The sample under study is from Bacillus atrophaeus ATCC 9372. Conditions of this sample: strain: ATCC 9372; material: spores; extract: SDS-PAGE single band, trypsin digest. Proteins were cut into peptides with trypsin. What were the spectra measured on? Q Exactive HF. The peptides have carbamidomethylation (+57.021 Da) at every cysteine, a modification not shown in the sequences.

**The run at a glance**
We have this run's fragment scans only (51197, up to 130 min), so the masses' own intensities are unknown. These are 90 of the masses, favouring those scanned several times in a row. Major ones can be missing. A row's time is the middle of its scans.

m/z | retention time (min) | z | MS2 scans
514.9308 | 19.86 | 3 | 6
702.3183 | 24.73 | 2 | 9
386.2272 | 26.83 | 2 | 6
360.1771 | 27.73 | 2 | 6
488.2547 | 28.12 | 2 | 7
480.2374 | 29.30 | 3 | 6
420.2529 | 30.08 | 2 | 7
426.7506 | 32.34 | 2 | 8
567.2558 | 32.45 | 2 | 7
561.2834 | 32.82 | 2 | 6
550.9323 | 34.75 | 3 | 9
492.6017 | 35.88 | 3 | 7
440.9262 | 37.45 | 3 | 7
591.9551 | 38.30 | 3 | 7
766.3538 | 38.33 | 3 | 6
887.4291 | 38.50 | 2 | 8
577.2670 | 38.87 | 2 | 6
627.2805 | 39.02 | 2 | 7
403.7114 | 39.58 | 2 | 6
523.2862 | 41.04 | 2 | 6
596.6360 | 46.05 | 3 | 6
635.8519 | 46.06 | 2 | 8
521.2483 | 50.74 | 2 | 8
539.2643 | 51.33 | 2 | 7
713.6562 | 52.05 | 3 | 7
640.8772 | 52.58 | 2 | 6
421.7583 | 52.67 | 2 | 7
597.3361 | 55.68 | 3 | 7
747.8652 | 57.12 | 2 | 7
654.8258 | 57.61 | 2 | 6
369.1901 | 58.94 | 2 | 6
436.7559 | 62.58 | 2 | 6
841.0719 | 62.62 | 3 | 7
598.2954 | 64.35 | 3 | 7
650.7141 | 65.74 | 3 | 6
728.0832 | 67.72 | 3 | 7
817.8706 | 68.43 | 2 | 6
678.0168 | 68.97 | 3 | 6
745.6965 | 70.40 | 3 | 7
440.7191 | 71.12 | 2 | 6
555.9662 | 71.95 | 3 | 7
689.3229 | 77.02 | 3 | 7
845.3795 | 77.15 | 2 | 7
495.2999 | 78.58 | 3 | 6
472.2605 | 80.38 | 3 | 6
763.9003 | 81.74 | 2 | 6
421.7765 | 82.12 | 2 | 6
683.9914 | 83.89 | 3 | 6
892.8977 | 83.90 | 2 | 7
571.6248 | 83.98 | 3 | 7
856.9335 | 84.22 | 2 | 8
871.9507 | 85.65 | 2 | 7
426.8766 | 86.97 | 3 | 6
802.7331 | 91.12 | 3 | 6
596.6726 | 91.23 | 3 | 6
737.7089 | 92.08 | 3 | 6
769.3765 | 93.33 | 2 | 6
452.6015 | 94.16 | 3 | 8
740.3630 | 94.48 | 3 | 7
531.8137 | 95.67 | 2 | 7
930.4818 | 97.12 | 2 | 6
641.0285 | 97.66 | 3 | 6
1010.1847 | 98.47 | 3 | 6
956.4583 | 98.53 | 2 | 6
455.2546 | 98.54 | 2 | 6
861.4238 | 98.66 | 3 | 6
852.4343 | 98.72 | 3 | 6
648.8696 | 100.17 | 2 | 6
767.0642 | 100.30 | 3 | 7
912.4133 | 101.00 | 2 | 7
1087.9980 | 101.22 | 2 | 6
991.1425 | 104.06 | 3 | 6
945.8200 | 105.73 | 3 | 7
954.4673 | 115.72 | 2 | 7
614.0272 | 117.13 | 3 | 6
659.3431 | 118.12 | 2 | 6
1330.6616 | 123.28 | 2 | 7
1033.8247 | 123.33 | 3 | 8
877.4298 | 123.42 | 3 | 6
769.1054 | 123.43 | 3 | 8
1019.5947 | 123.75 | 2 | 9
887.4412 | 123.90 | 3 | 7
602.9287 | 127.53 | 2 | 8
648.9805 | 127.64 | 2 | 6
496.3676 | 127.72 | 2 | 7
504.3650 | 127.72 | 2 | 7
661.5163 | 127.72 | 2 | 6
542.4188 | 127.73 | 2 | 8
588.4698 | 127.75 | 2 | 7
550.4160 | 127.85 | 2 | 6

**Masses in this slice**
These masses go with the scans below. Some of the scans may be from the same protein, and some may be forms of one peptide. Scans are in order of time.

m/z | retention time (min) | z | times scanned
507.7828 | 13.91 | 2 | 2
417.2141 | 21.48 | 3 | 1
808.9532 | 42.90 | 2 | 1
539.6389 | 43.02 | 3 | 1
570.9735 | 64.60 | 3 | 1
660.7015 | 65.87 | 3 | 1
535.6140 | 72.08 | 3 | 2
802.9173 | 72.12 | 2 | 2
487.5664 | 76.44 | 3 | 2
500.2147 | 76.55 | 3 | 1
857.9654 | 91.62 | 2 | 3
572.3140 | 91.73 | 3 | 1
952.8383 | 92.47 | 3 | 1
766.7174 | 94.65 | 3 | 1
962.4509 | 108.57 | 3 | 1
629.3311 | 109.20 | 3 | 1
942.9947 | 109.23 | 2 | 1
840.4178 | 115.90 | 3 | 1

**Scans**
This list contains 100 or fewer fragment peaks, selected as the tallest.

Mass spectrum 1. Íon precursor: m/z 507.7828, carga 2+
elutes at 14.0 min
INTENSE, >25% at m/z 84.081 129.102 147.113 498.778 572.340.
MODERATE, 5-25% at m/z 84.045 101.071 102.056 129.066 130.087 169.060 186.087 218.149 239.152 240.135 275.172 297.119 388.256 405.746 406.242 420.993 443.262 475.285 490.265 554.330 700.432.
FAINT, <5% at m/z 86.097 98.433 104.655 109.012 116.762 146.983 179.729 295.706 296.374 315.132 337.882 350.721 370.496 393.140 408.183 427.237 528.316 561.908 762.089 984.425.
Best candidate: EGQKPSIGAK (high)
Explained peaks:
- 147.11: y1
- 218.15: y2
- 275.17: y3
- 388.26: y4
- 475.29: y5
- 572.34: y6
- 700.43: y7
- 350.72: y7(2+)
- 443.26: y9(2+)
- 315.13: b3
- 129.10: y1-H2O
- 130.09: y1-NH3
- 554.33: y6-H2O
- 405.75: y8-H2O(2+)
- 406.24: y8-NH3(2+)
- 169.06: b2-H2O
- 297.12: b3-H2O
- 102.06: a1
- 498.78: p-H2O(2+)
- 129.07: internal-GA
- 186.09: internal-GQ
- 84.05: immonium E-H2O
- 84.08: immonium K-NH3
- 86.10: immonium L/I
- 101.07: immonium Q

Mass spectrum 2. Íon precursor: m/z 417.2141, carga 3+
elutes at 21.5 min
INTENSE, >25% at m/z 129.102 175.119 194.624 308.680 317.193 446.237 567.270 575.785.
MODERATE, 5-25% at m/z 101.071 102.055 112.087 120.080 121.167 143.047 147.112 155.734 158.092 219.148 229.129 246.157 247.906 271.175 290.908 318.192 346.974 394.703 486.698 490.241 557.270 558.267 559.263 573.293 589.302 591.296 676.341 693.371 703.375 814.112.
Best candidate: VFRADSQEAAR (high)
Explained peaks:
- 175.12: y1
- 246.16: y2
- 317.19: y3
- 446.24: y4
- 575.79: y10(2+)
- 589.30: b5
- 676.34: b6
- 158.09: y1-NH3
- 229.13: y2-NH3
- 557.27: y5-NH3
- 567.27: y10-NH3(2+)
- 219.15: a2
- 490.24: internal-FRAD
- 101.07: immonium Q
- 102.06: immonium E
- 112.09: immonium R-NH3
- 120.08: immonium F

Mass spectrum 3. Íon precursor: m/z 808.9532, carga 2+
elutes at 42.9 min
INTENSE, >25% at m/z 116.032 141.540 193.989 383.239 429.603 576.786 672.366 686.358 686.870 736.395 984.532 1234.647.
Best candidate: LFNGPIRGEHLHVK (low)
Explained peaks:
- 383.24: y3
- 984.53: b9
- 1234.65: b11
- 686.36: b12(2+)

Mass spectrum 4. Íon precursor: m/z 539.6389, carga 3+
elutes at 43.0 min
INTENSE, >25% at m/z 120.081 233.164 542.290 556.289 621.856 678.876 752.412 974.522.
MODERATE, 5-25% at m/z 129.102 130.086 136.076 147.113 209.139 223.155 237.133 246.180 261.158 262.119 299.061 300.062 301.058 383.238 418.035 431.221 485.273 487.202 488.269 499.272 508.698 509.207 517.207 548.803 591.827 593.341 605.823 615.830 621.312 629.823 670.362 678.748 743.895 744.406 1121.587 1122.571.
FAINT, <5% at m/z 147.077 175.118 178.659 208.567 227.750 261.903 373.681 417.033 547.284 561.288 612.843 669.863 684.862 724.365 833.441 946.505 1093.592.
Best candidate: LFNGPIRGEHLHVK (high)
Explained peaks:
- 147.11: y1
- 246.18: y2
- 383.24: y3
- 488.27: y8(2+)
- 593.34: y10(2+)
- 621.86: y11(2+)
- 678.88: y12(2+)
- 752.41: y13(2+)
- 261.16: b2
- 1121.59: b10
- 561.29: b10(2+)
- 129.10: y1-H2O
- 130.09: y1-NH3
- 744.41: y6-H2O
- 612.84: y11-H2O(2+)
- 669.86: y12-H2O(2+)
- 670.36: y12-NH3(2+)
- 743.90: y13-NH3(2+)
- 233.16: a2
- 1093.59: a10
- 209.14: internal-HV-CO
- 237.13: internal-HV
- 262.12: internal-FN
- 120.08: immonium F

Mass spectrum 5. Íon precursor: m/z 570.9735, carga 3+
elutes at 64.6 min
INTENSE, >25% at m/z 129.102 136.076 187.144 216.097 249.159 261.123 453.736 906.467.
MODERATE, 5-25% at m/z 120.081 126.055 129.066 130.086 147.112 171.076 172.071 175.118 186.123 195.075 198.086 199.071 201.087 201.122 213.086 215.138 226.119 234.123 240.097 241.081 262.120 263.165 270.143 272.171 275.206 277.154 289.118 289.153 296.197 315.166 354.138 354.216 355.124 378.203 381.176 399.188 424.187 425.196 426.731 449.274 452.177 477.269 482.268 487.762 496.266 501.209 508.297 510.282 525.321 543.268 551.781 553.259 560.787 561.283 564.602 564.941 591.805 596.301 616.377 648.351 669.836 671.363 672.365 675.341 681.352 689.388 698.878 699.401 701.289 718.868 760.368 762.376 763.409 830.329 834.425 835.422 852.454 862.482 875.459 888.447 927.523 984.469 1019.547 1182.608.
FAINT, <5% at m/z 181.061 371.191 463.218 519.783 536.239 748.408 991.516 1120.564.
Best candidate: TNVTLYIPQKQYDK (high)
Explained peaks:
- 147.11: y1
- 425.20: y3
- 553.26: y4
- 681.35: y5
- 906.47: y7
- 453.74: y7(2+)
- 1019.55: y8
- 510.28: y8(2+)
- 1182.61: y9
- 591.81: y9(2+)
- 648.35: y10(2+)
- 698.88: y11(2+)
- 748.41: y12(2+)
- 216.10: b2
- 315.17: b3
- 129.10: y1-H2O
- 130.09: y1-NH3
- 536.24: y4-NH3
- 888.45: y7-H2O
- 198.09: b2-H2O
- 199.07: b2-NH3
- 399.19: b4-NH3
- 675.34: b6-NH3
- 378.20: internal-TLY
- 477.27: internal-VTLY
- 482.27: internal-PQKQ
- 136.08: immonium Y

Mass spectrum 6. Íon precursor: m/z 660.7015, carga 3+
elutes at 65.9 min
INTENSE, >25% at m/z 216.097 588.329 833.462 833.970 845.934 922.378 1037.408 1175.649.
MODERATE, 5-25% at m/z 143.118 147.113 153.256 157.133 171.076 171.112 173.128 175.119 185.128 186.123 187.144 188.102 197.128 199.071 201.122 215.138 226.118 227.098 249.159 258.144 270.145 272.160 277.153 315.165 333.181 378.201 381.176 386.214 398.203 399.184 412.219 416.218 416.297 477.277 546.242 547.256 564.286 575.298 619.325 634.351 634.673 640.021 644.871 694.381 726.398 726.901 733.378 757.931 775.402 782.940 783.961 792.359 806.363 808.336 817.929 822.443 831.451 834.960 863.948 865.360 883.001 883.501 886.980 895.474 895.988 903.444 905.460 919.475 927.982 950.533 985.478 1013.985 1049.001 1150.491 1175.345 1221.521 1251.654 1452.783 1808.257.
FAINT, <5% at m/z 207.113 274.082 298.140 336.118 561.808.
Against scan 5, this peptide measures about 269.18 Da heavier. The peaks in common include scan 5's b2 and b3. Moved by the same mass: scan 5's y1 to 416.30 (y3 here), y3 to 694.38 (y5 here), y4 to 822.44 (y6 here), y5 to 950.53 (y7 here), y7 to 1175.65 (y9 here).
Best candidate: TNVTLYIPQKQYDKIR (high)
Explained peaks:
- 175.12: y1
- 416.30: y3
- 694.38: y5
- 822.44: y6
- 950.53: y7
- 1175.65: y9
- 588.33: y9(2+)
- 644.87: y10(2+)
- 726.40: y11(2+)
- 782.94: y12(2+)
- 833.46: y13(2+)
- 883.00: y14(2+)
- 216.10: b2
- 315.17: b3
- 199.07: b2-NH3
- 298.14: b3-NH3
- 398.20: b4-H2O
- 399.18: b4-NH3
- 188.10: a2
- 378.20: internal-TLY
- 726.90: y11(2+)+i
- 833.97: y13(2+)+i
- 883.50: y14(2+)+i

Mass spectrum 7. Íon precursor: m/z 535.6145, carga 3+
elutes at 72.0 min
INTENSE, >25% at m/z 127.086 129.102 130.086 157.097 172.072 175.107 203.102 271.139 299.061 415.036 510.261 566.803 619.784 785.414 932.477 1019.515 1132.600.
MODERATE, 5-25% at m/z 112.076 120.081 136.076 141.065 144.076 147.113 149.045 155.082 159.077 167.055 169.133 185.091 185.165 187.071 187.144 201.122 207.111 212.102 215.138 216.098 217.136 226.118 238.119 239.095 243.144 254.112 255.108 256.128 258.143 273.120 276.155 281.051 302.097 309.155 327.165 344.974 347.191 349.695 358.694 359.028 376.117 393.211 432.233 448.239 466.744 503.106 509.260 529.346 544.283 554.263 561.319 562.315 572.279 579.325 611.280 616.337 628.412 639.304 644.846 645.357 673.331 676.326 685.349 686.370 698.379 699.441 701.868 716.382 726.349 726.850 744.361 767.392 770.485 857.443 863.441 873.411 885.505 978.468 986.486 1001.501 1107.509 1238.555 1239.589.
Best candidate: TTNGVLSFSHLTAEK (high)
Explained peaks:
- 147.11: y1
- 276.16: y2
- 347.19: y3
- 448.24: y4
- 561.32: y5
- 698.38: y6
- 349.70: y6(2+)
- 785.41: y7
- 393.21: y7(2+)
- 932.48: y8
- 466.74: y8(2+)
- 1019.52: y9
- 510.26: y9(2+)
- 1132.60: y10
- 566.80: y10(2+)
- 616.34: y11(2+)
- 644.85: y12(2+)
- 701.87: y13(2+)
- 203.10: b2
- 129.10: y1-H2O
- 130.09: y1-NH3
- 258.14: y2-H2O
- 1001.50: y9-H2O
- 185.09: b2-H2O
- 175.11: a2
- 144.08: internal-NG-CO
- 157.10: internal-GV
- 172.07: internal-NG
- 187.14: internal-LT-CO
- 201.12: internal-LS
- 215.14: internal-LT
- 216.10: internal-TN
- 255.11: internal-TNG-H2O
- 271.14: internal-NGV
- 273.12: internal-TNG
- 120.08: immonium F
Likely also present: GPTLMEDFHFREK (3+, m/z 536.26): b2 155.08, b3 256.13, y4 579.33, y5 716.38, y9 1238.56

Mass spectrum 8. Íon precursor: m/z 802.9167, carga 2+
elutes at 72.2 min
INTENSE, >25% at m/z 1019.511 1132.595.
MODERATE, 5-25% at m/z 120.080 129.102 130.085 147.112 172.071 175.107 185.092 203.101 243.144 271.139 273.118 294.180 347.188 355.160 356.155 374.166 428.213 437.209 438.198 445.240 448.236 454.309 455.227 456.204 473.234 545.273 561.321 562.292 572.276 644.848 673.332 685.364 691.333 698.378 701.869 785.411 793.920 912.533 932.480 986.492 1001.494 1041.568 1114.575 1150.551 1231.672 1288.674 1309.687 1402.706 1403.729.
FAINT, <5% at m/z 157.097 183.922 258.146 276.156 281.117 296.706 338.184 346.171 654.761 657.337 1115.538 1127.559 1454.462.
The same neutral mass as scan 7, in a different charge state and at about the same time. Recurring here: that scan's y5, y6, y7, y8, y9, y10, y12(2+) and y13(2+).
Best candidate: TTNGVLSFSHLTAEK (high)
Explained peaks:
- 147.11: y1
- 276.16: y2
- 347.19: y3
- 448.24: y4
- 561.32: y5
- 698.38: y6
- 785.41: y7
- 932.48: y8
- 1019.51: y9
- 1132.60: y10
- 1231.67: y11
- 1288.67: y12
- 644.85: y12(2+)
- 1402.71: y13
- 701.87: y13(2+)
- 203.10: b2
- 374.17: b4
- 473.23: b5
- 129.10: y1-H2O
- 130.09: y1-NH3
- 258.15: y2-H2O
- 1001.49: y9-H2O
- 1114.58: y10-H2O
- 185.09: b2-H2O
- 356.16: b4-H2O
- 455.23: b5-H2O
- 456.20: b5-NH3
- 175.11: a2
- 346.17: a4
- 445.24: a5
- 793.92: p-H2O(2+)
- 157.10: internal-GV
- 172.07: internal-NG
- 271.14: internal-NGV
- 273.12: internal-TNG
- 120.08: immonium F

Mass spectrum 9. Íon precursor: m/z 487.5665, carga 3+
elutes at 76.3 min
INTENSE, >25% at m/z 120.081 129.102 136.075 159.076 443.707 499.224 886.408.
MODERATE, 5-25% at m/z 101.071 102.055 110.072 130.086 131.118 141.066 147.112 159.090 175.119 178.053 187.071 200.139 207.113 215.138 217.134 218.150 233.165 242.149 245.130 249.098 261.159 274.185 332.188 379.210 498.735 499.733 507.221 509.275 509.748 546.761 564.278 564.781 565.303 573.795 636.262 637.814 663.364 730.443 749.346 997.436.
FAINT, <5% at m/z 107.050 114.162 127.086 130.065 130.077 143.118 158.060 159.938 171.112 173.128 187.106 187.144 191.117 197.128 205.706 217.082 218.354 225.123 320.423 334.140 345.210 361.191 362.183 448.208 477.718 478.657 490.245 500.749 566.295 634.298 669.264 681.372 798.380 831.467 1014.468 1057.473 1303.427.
Best candidate: DAFLQHIECEAK (high)
Explained peaks:
- 147.11: y1
- 218.15: y2
- 507.22: y4
- 636.26: y5
- 749.35: y6
- 886.41: y7
- 443.71: y7(2+)
- 1014.47: y8
- 564.28: y9(2+)
- 637.81: y10(2+)
- 187.07: b2
- 334.14: b3
- 129.10: y1-H2O
- 130.09: y1-NH3
- 200.14: y2-H2O
- 997.44: y8-NH3
- 498.74: y8-H2O(2+)
- 499.22: y8-NH3(2+)
- 159.08: a2
- 233.17: internal-FL-CO
- 242.15: internal-LQ
- 261.16: internal-FL
- 379.21: internal-LQH
- 101.07: immonium Q
- 102.06: immonium E
- 110.07: immonium H
- 120.08: immonium F
- 564.78: y9(2+)+i

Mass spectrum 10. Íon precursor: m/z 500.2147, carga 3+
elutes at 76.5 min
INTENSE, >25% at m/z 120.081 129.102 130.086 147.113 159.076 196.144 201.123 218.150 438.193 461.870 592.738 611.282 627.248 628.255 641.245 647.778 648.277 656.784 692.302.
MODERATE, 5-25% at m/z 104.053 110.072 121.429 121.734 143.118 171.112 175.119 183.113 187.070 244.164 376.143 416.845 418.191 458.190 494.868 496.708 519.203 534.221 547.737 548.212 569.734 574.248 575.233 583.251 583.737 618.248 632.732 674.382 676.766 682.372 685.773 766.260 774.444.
Relative to scan 9, the neutral mass is about 37.94 Da heavier. Shared peaks include scan 9's b2, y1 and y2. Moved by the same mass, divided by the ion's charge: scan 9's y9(2+) to 583.25, y10(2+) to 656.78.
Best candidate: DAFLQHIECEAK + a calcium ion in place of two protons (+37.947 Da) (site open) (fairly high)
Explained peaks:
- 147.11: y1
- 218.15: y2
- 583.25: y9(2+)
- 656.78: y10(2+)
- 438.19: y10(3+)
- 692.30: y11(2+)
- 461.87: y11(3+)
- 187.07: b2
- 496.71: b8(2+)
- 641.25: b10(2+)
- 676.77: b11(2+)
- 129.10: y1-H2O
- 130.09: y1-NH3
- 201.12: y2-NH3
- 574.25: y9-H2O(2+)
- 647.78: y10-H2O(2+)
- 648.28: y10-NH3(2+)
- 632.73: b10-NH3(2+)
- 159.08: a2
- 110.07: immonium H
- 120.08: immonium F

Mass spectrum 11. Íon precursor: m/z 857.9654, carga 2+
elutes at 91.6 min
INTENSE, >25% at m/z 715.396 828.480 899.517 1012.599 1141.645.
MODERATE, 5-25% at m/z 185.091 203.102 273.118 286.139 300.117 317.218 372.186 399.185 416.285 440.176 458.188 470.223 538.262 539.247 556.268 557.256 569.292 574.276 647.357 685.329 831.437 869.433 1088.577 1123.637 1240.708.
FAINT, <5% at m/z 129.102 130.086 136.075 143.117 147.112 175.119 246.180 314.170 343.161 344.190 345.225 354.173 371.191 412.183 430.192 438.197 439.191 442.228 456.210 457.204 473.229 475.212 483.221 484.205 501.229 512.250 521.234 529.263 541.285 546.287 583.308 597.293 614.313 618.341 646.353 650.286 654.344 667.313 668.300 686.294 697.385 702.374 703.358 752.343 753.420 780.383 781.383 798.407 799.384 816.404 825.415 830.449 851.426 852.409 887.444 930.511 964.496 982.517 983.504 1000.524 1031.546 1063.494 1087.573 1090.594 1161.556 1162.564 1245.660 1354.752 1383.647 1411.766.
Best candidate: TTTGNVELAIPSDVAVK (high)
Explained peaks:
- 147.11: y1
- 246.18: y2
- 317.22: y3
- 416.29: y4
- 618.34: y6
- 715.40: y7
- 828.48: y8
- 899.52: y9
- 1012.60: y10
- 1141.65: y11
- 1240.71: y12
- 1354.75: y13
- 1411.77: y14
- 203.10: b2
- 475.21: b5
- 574.28: b6
- 816.40: b8
- 887.44: b9
- 1000.52: b10
- 129.10: y1-H2O
- 130.09: y1-NH3
- 697.39: y7-H2O
- 1123.64: y11-H2O
- 185.09: b2-H2O
- 286.14: b3-H2O
- 343.16: b4-H2O
- 457.20: b5-H2O
- 458.19: b5-NH3
- 556.27: b6-H2O
- 557.26: b6-NH3
- 686.29: b7-NH3
- 799.38: b8-NH3
- 869.43: b9-H2O
- 982.52: b10-H2O
- 983.50: b10-NH3
- 546.29: a6
- 273.12: internal-TGN
- 300.12: internal-PSD
- 314.17: internal-ELA
- 372.19: internal-TGNV
- 399.19: internal-PSDV
- 470.22: internal-PSDVA
- 569.29: internal-PSDVAV
Likely also present: GLQNSDHPNVVYGVGTVQEEVGLR (3+, m/z 856.43): y1 175.12, y3 345.23, y6 702.37, y10 1087.57, b11 1161.56

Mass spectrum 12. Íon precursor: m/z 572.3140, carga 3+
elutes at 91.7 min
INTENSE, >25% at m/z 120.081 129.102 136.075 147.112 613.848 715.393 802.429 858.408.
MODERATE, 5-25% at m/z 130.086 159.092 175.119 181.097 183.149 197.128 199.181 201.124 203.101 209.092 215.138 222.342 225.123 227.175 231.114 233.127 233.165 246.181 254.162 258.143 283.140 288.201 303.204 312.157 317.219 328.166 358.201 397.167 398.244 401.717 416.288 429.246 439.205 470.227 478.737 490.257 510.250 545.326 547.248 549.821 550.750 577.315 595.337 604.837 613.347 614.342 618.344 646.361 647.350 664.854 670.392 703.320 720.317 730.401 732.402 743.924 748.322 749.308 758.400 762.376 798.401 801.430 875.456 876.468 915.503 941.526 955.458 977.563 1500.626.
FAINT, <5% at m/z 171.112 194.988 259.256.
Same neutral mass as scan 11, in a different charge state and at about the same time. Recurring here: that scan's b2, y1, y2, y3, y4, y6 and y7.
Best candidate: TTTGNVELAIPSDVAVK (fairly high)
Explained peaks:
- 147.11: y1
- 246.18: y2
- 317.22: y3
- 416.29: y4
- 618.34: y6
- 715.39: y7
- 358.20: y7(2+)
- 203.10: b2
- 703.32: b7
- 129.10: y1-H2O
- 130.09: y1-NH3
- 798.40: b8-H2O

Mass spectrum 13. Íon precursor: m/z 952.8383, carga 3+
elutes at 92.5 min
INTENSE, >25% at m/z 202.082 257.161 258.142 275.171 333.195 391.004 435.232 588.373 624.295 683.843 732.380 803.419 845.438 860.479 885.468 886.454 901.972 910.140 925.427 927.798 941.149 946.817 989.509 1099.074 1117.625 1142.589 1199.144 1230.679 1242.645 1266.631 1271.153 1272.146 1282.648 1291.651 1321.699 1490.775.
Best candidate: SNLGSLSHELLDVEMLKEKNETIQK with an M+1 precursor (high)
Explained peaks:
- 275.17: y2
- 732.38: y6
- 860.48: y7
- 989.51: y8
- 1117.63: y9
- 1230.68: y10
- 1490.78: y12
- 1099.07: y18(2+)
- 1142.59: y19(2+)
- 1199.14: y20(2+)
- 1242.65: y21(2+)
- 1271.15: y22(2+)
- 885.47: y23(3+)
- 202.08: b2
- 925.43: b9
- 1266.63: b12
- 257.16: y2-H2O
- 258.14: y2-NH3
- 1282.65: b23-NH3(2+)
- 946.82: p-NH3(3+)

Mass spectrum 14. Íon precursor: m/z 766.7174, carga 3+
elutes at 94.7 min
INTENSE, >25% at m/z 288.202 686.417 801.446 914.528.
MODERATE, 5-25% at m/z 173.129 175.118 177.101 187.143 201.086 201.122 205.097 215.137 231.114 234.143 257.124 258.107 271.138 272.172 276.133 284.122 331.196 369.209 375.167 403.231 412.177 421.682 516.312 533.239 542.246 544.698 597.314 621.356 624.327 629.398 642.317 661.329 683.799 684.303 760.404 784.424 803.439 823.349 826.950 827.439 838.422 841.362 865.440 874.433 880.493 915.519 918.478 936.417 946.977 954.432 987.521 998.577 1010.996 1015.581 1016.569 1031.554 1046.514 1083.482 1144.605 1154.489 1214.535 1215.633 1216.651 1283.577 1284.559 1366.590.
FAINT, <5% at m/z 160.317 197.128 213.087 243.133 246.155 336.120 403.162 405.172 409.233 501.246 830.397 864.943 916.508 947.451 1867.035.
Best candidate: LANHSCGTIEAETIN(deam)GLIDLR (high)
Explained peaks:
- 175.12: y1
- 288.20: y2
- 403.23: y3
- 516.31: y4
- 629.40: y5
- 686.42: y6
- 801.45: y7
- 914.53: y8
- 1015.58: y9
- 1144.61: y10
- 841.36: b8
- 954.43: b9
- 1083.48: b10
- 542.25: b10(2+)
- 1283.58: b12
- 784.42: y7-NH3
- 823.35: b8-H2O
- 412.18: b8-H2O(2+)
- 533.24: b10-H2O(2+)
- 1366.59: b13-H2O
- 683.80: b13-H2O(2+)
- 684.30: b13-NH3(2+)
- 187.14: internal-TI-CO
- 197.13: internal-TI-H2O
- 201.09: internal-EA
- 215.14: internal-TI
- 243.13: internal-IE

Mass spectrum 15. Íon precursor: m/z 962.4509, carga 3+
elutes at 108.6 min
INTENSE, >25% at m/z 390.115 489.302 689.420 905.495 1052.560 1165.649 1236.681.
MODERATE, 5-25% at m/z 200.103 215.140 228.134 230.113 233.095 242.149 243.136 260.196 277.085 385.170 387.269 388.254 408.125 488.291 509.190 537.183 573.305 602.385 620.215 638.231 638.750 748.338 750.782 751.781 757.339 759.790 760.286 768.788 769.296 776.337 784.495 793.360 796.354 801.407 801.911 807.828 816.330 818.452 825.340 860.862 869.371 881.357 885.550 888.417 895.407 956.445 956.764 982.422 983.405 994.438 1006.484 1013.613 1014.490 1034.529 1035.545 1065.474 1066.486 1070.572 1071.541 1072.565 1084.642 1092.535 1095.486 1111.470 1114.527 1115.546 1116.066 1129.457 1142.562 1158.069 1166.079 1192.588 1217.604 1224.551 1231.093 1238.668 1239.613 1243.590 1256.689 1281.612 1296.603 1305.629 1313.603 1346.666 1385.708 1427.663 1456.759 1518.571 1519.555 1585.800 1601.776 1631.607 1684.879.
Best candidate: EM(ox)MFTSNQGHDQNIAIFSESLTGAIK (medium) or EMM(ox)FTSNQGHDQNIAIFSESLTGAIK (very low)
The doubt is over which residue is modified.
Explained peaks (best match):
- 260.20: y2
- 388.25: y4
- 489.30: y5
- 602.39: y6
- 689.42: y7
- 818.45: y8
- 905.50: y9
- 1052.56: y10
- 1165.65: y11
- 1236.68: y12
- 1115.55: y21(2+)
- 1166.08: y22(2+)
- 1239.61: y23(2+)
- 277.09: b2
- 408.13: b3
- 768.79: b13(2+)
- 825.34: b14(2+)
- 860.86: b15(2+)
- 1231.09: y23-NH3(2+)
- 390.12: b3-H2O
- 537.18: b4-H2O
- 638.23: b5-H2O
- 1518.57: b13-H2O
- 1519.56: b13-NH3
- 759.79: b13-H2O(2+)
- 760.29: b13-NH3(2+)
- 816.33: b14-H2O(2+)
- 982.42: b17-NH3(2+)
- 956.45: p-H2O(3+)
- 956.76: p-NH3(3+)
- 215.14: internal-LT
- 228.13: internal-NI
- 230.11: internal-TGA
- 242.15: internal-GAI
- 769.30: b13(2+)+i

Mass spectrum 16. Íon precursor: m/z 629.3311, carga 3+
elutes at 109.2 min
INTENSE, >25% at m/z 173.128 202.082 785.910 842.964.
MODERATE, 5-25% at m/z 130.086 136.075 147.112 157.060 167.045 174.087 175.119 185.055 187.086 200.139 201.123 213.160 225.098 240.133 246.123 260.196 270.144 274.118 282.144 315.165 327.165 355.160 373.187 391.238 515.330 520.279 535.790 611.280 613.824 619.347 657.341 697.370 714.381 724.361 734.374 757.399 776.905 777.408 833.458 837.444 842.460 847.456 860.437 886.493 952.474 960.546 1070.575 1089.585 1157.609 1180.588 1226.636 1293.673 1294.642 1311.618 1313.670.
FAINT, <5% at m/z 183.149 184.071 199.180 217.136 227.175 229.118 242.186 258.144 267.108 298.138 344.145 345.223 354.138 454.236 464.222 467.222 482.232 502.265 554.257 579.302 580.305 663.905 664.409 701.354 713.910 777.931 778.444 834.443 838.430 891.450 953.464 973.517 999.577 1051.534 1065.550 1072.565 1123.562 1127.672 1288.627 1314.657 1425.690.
Best candidate: SNLGSLSHELLDVEMLK with an M+1 precursor (high)
Explained peaks:
- 147.11: y1
- 260.20: y2
- 391.24: y3
- 520.28: y4
- 619.35: y5
- 734.37: y6
- 847.46: y7
- 960.55: y8
- 1089.59: y9
- 1226.64: y10
- 613.82: y10(2+)
- 1313.67: y11
- 657.34: y11(2+)
- 757.40: y13(2+)
- 785.91: y14(2+)
- 202.08: b2
- 315.17: b3
- 130.09: y1-NH3
- 242.19: y2-H2O
- 502.27: y4-H2O
- 1072.57: y9-NH3
- 776.91: y14-H2O(2+)
- 184.07: b2-H2O
- 185.06: b2-NH3
- 298.14: b3-NH3
- 355.16: b4-NH3
- 174.09: a2
- 173.13: internal-SL-CO
- 199.18: internal-LL-CO
- 201.12: internal-SL
- 225.10: internal-SH
- 227.18: internal-LL
- 229.12: internal-LD
- 240.13: internal-LGS-H2O
- 258.14: internal-LGS
- 267.11: internal-HE
- 344.15: internal-DVE
- 354.14: internal-SHE
- 467.22: internal-LSHE
- 777.41: y14-H2O(2+)+i

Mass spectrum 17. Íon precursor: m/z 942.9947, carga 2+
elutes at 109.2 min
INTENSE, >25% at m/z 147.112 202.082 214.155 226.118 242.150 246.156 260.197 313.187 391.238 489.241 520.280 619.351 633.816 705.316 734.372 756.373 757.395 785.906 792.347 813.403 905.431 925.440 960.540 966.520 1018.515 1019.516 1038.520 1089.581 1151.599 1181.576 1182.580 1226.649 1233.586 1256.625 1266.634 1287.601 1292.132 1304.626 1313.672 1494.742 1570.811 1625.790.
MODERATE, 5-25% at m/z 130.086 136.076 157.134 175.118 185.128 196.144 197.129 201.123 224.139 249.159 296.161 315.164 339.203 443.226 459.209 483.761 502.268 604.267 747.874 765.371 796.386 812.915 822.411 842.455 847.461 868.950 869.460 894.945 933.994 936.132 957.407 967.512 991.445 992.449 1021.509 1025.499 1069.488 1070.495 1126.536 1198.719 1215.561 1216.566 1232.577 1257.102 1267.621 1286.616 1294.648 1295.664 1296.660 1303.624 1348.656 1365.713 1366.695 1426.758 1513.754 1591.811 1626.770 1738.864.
Best candidate: SNLGSLSHELLDVEMLK (high)
Explained peaks:
- 147.11: y1
- 260.20: y2
- 391.24: y3
- 520.28: y4
- 619.35: y5
- 734.37: y6
- 847.46: y7
- 960.54: y8
- 1089.58: y9
- 1226.65: y10
- 1313.67: y11
- 1426.76: y12
- 757.40: y13(2+)
- 1570.81: y14
- 785.91: y14(2+)
- 842.46: y15(2+)
- 202.08: b2
- 315.16: b3
- 796.39: b8
- 925.44: b9
- 1038.52: b10
- 1151.60: b11
- 1266.63: b12
- 633.82: b12(2+)
- 1365.71: b13
- 1494.74: b14
- 747.87: b14(2+)
- 1625.79: b15
- 813.40: b15(2+)
- 1738.86: b16
- 130.09: y1-NH3
- 502.27: y4-H2O
- 1295.66: y11-H2O
- 1296.66: y11-NH3
- 1021.51: b10-NH3
- 1348.66: b13-NH3
- 933.99: p-H2O(2+)
Likely also present: QLAFISDREGDAPQLYILSTDGGEAR (3+, m/z 941.47): y1 175.12, b2 242.15, y2 246.16, b3 313.19, y5 489.24, y6 604.27, y7 705.32, y8 792.35, y9 905.43, y10 1018.52, y11 1181.58, b12 1303.62

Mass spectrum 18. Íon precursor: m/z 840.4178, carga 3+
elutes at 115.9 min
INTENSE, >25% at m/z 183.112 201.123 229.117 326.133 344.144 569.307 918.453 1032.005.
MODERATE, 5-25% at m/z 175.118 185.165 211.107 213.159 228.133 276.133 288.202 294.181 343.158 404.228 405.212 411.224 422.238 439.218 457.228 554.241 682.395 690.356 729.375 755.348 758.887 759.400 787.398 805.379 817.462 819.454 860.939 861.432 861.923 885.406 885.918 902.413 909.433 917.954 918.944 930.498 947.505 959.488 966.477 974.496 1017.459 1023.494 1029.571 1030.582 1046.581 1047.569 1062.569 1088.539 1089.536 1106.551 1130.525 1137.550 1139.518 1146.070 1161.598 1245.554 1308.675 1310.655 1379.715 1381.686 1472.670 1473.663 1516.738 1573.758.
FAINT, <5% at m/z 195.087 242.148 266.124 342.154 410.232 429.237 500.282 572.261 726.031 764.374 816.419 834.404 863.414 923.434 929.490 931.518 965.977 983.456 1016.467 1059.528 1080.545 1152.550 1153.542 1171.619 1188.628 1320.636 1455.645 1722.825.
Best candidate: EVDLDLNFGHAFDVQHIFQFK (high)
Explained peaks:
- 294.18: y2
- 422.24: y3
- 569.31: y4
- 682.40: y5
- 819.45: y6
- 410.23: y6(2+)
- 947.51: y7
- 1046.58: y8
- 1161.60: y9
- 1308.68: y10
- 1379.72: y11
- 690.36: y11(2+)
- 758.89: y12(2+)
- 787.40: y13(2+)
- 860.94: y14(2+)
- 917.95: y15(2+)
- 974.50: y16(2+)
- 1032.01: y17(2+)
- 1088.54: y18(2+)
- 1146.07: y19(2+)
- 764.37: y19(3+)
- 229.12: b2
- 344.14: b3
- 457.23: b4
- 572.26: b5
- 1473.66: b13
- 404.23: y3-H2O
- 405.21: y3-NH3
- 930.50: y7-NH3
- 1029.57: y8-NH3
- 909.43: y15-NH3(2+)
- 965.98: y16-NH3(2+)
- 1023.49: y17-NH3(2+)
- 1137.55: y19-NH3(2+)
- 211.11: b2-H2O
- 326.13: b3-H2O
- 439.22: b4-H2O
- 554.24: b5-H2O
- 1455.65: b13-H2O
- 201.12: a2
- 429.24: a4
- 834.40: p-H2O(3+)
- 195.09: internal-GH
- 228.13: internal-LN
- 266.12: internal-QH
- 276.13: internal-FQ
- 342.15: internal-FGH
- 343.16: internal-DLN
- 918.45: y15(2+)+i
- 966.48: y16-NH3(2+)+i
- 1030.58: y8-NH3+i

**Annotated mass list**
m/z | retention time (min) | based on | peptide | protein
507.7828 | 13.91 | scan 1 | EGQKPSIGAK | DUF4097 domain-containing protein (A0ABM5M1I2)
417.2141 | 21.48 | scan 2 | VFRADSQEAAR | DUF4097 domain-containing protein (A0ABM5M1I2)
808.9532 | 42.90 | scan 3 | LFNGPIRGEHLHVK (uncertain) | DUF4097 domain-containing protein (A0ABM5M1I2), if the peptide is right
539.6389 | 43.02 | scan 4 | LFNGPIRGEHLHVK | DUF4097 domain-containing protein (A0ABM5M1I2)
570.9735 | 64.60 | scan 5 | TNVTLYIPQKQYDK | DUF4097 domain-containing protein (A0ABM5M1I2)
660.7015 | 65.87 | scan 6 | TNVTLYIPQKQYDKIR | DUF4097 domain-containing protein (A0ABM5M1I2)
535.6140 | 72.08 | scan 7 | TTNGVLSFSHLTAEK | DUF4097 domain-containing protein (A0ABM5M1I2)
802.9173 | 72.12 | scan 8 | TTNGVLSFSHLTAEK | DUF4097 domain-containing protein (A0ABM5M1I2)
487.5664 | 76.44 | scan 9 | DAFLQHIECEAK | DUF4097 domain-containing protein (A0ABM5M1I2)
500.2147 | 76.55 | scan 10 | DAFLQHIECEAK, carrying a calcium ion in place of two protons (+37.947 Da) at an undetermined site | DUF4097 domain-containing protein (A0ABM5M1I2)
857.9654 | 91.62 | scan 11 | TTTGNVELAIPSDVAVK | DUF4097 domain-containing protein (A0ABM5M1I2)
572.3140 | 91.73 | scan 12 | TTTGNVELAIPSDVAVK | DUF4097 domain-containing protein (A0ABM5M1I2)
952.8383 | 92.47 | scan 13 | SNLGSLSHELLDVEMLKEKNETIQK with an M+1 precursor | DUF4097 domain-containing protein (A0ABM5M1I2)
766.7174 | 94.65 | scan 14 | LANHSCGTIEAETIN(deam)GLIDLR | DUF4097 domain-containing protein (A0ABM5M1I2)
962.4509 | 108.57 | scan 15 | EM(ox)MFTSNQGHDQNIAIFSESLTGAIK (site uncertain) | DUF4097 domain-containing protein (A0ABM5M1I2)
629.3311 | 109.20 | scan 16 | SNLGSLSHELLDVEMLK with an M+1 precursor | DUF4097 domain-containing protein (A0ABM5M1I2)
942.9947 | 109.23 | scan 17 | SNLGSLSHELLDVEMLK | DUF4097 domain-containing protein (A0ABM5M1I2)
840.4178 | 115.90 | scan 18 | EVDLDLNFGHAFDVQHIFQFK | DUF4097 domain-containing protein (A0ABM5M1I2)

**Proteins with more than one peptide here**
- Scans 1, 2, 4, 5, 6, 7, 8, 9, 10, 11, 12, 13, 14, 15, 16, 17 and 18: 13 peptides of DUF4097 domain-containing protein (BATR1942_15440, A0ABM5M1I2). These scans cover residues 59-68, 82-102, 136-158, 173-188, 191-204, 210-224, 236-256, 287-303 and 308-358 of its 364 residues. Scan 3 may belong here too.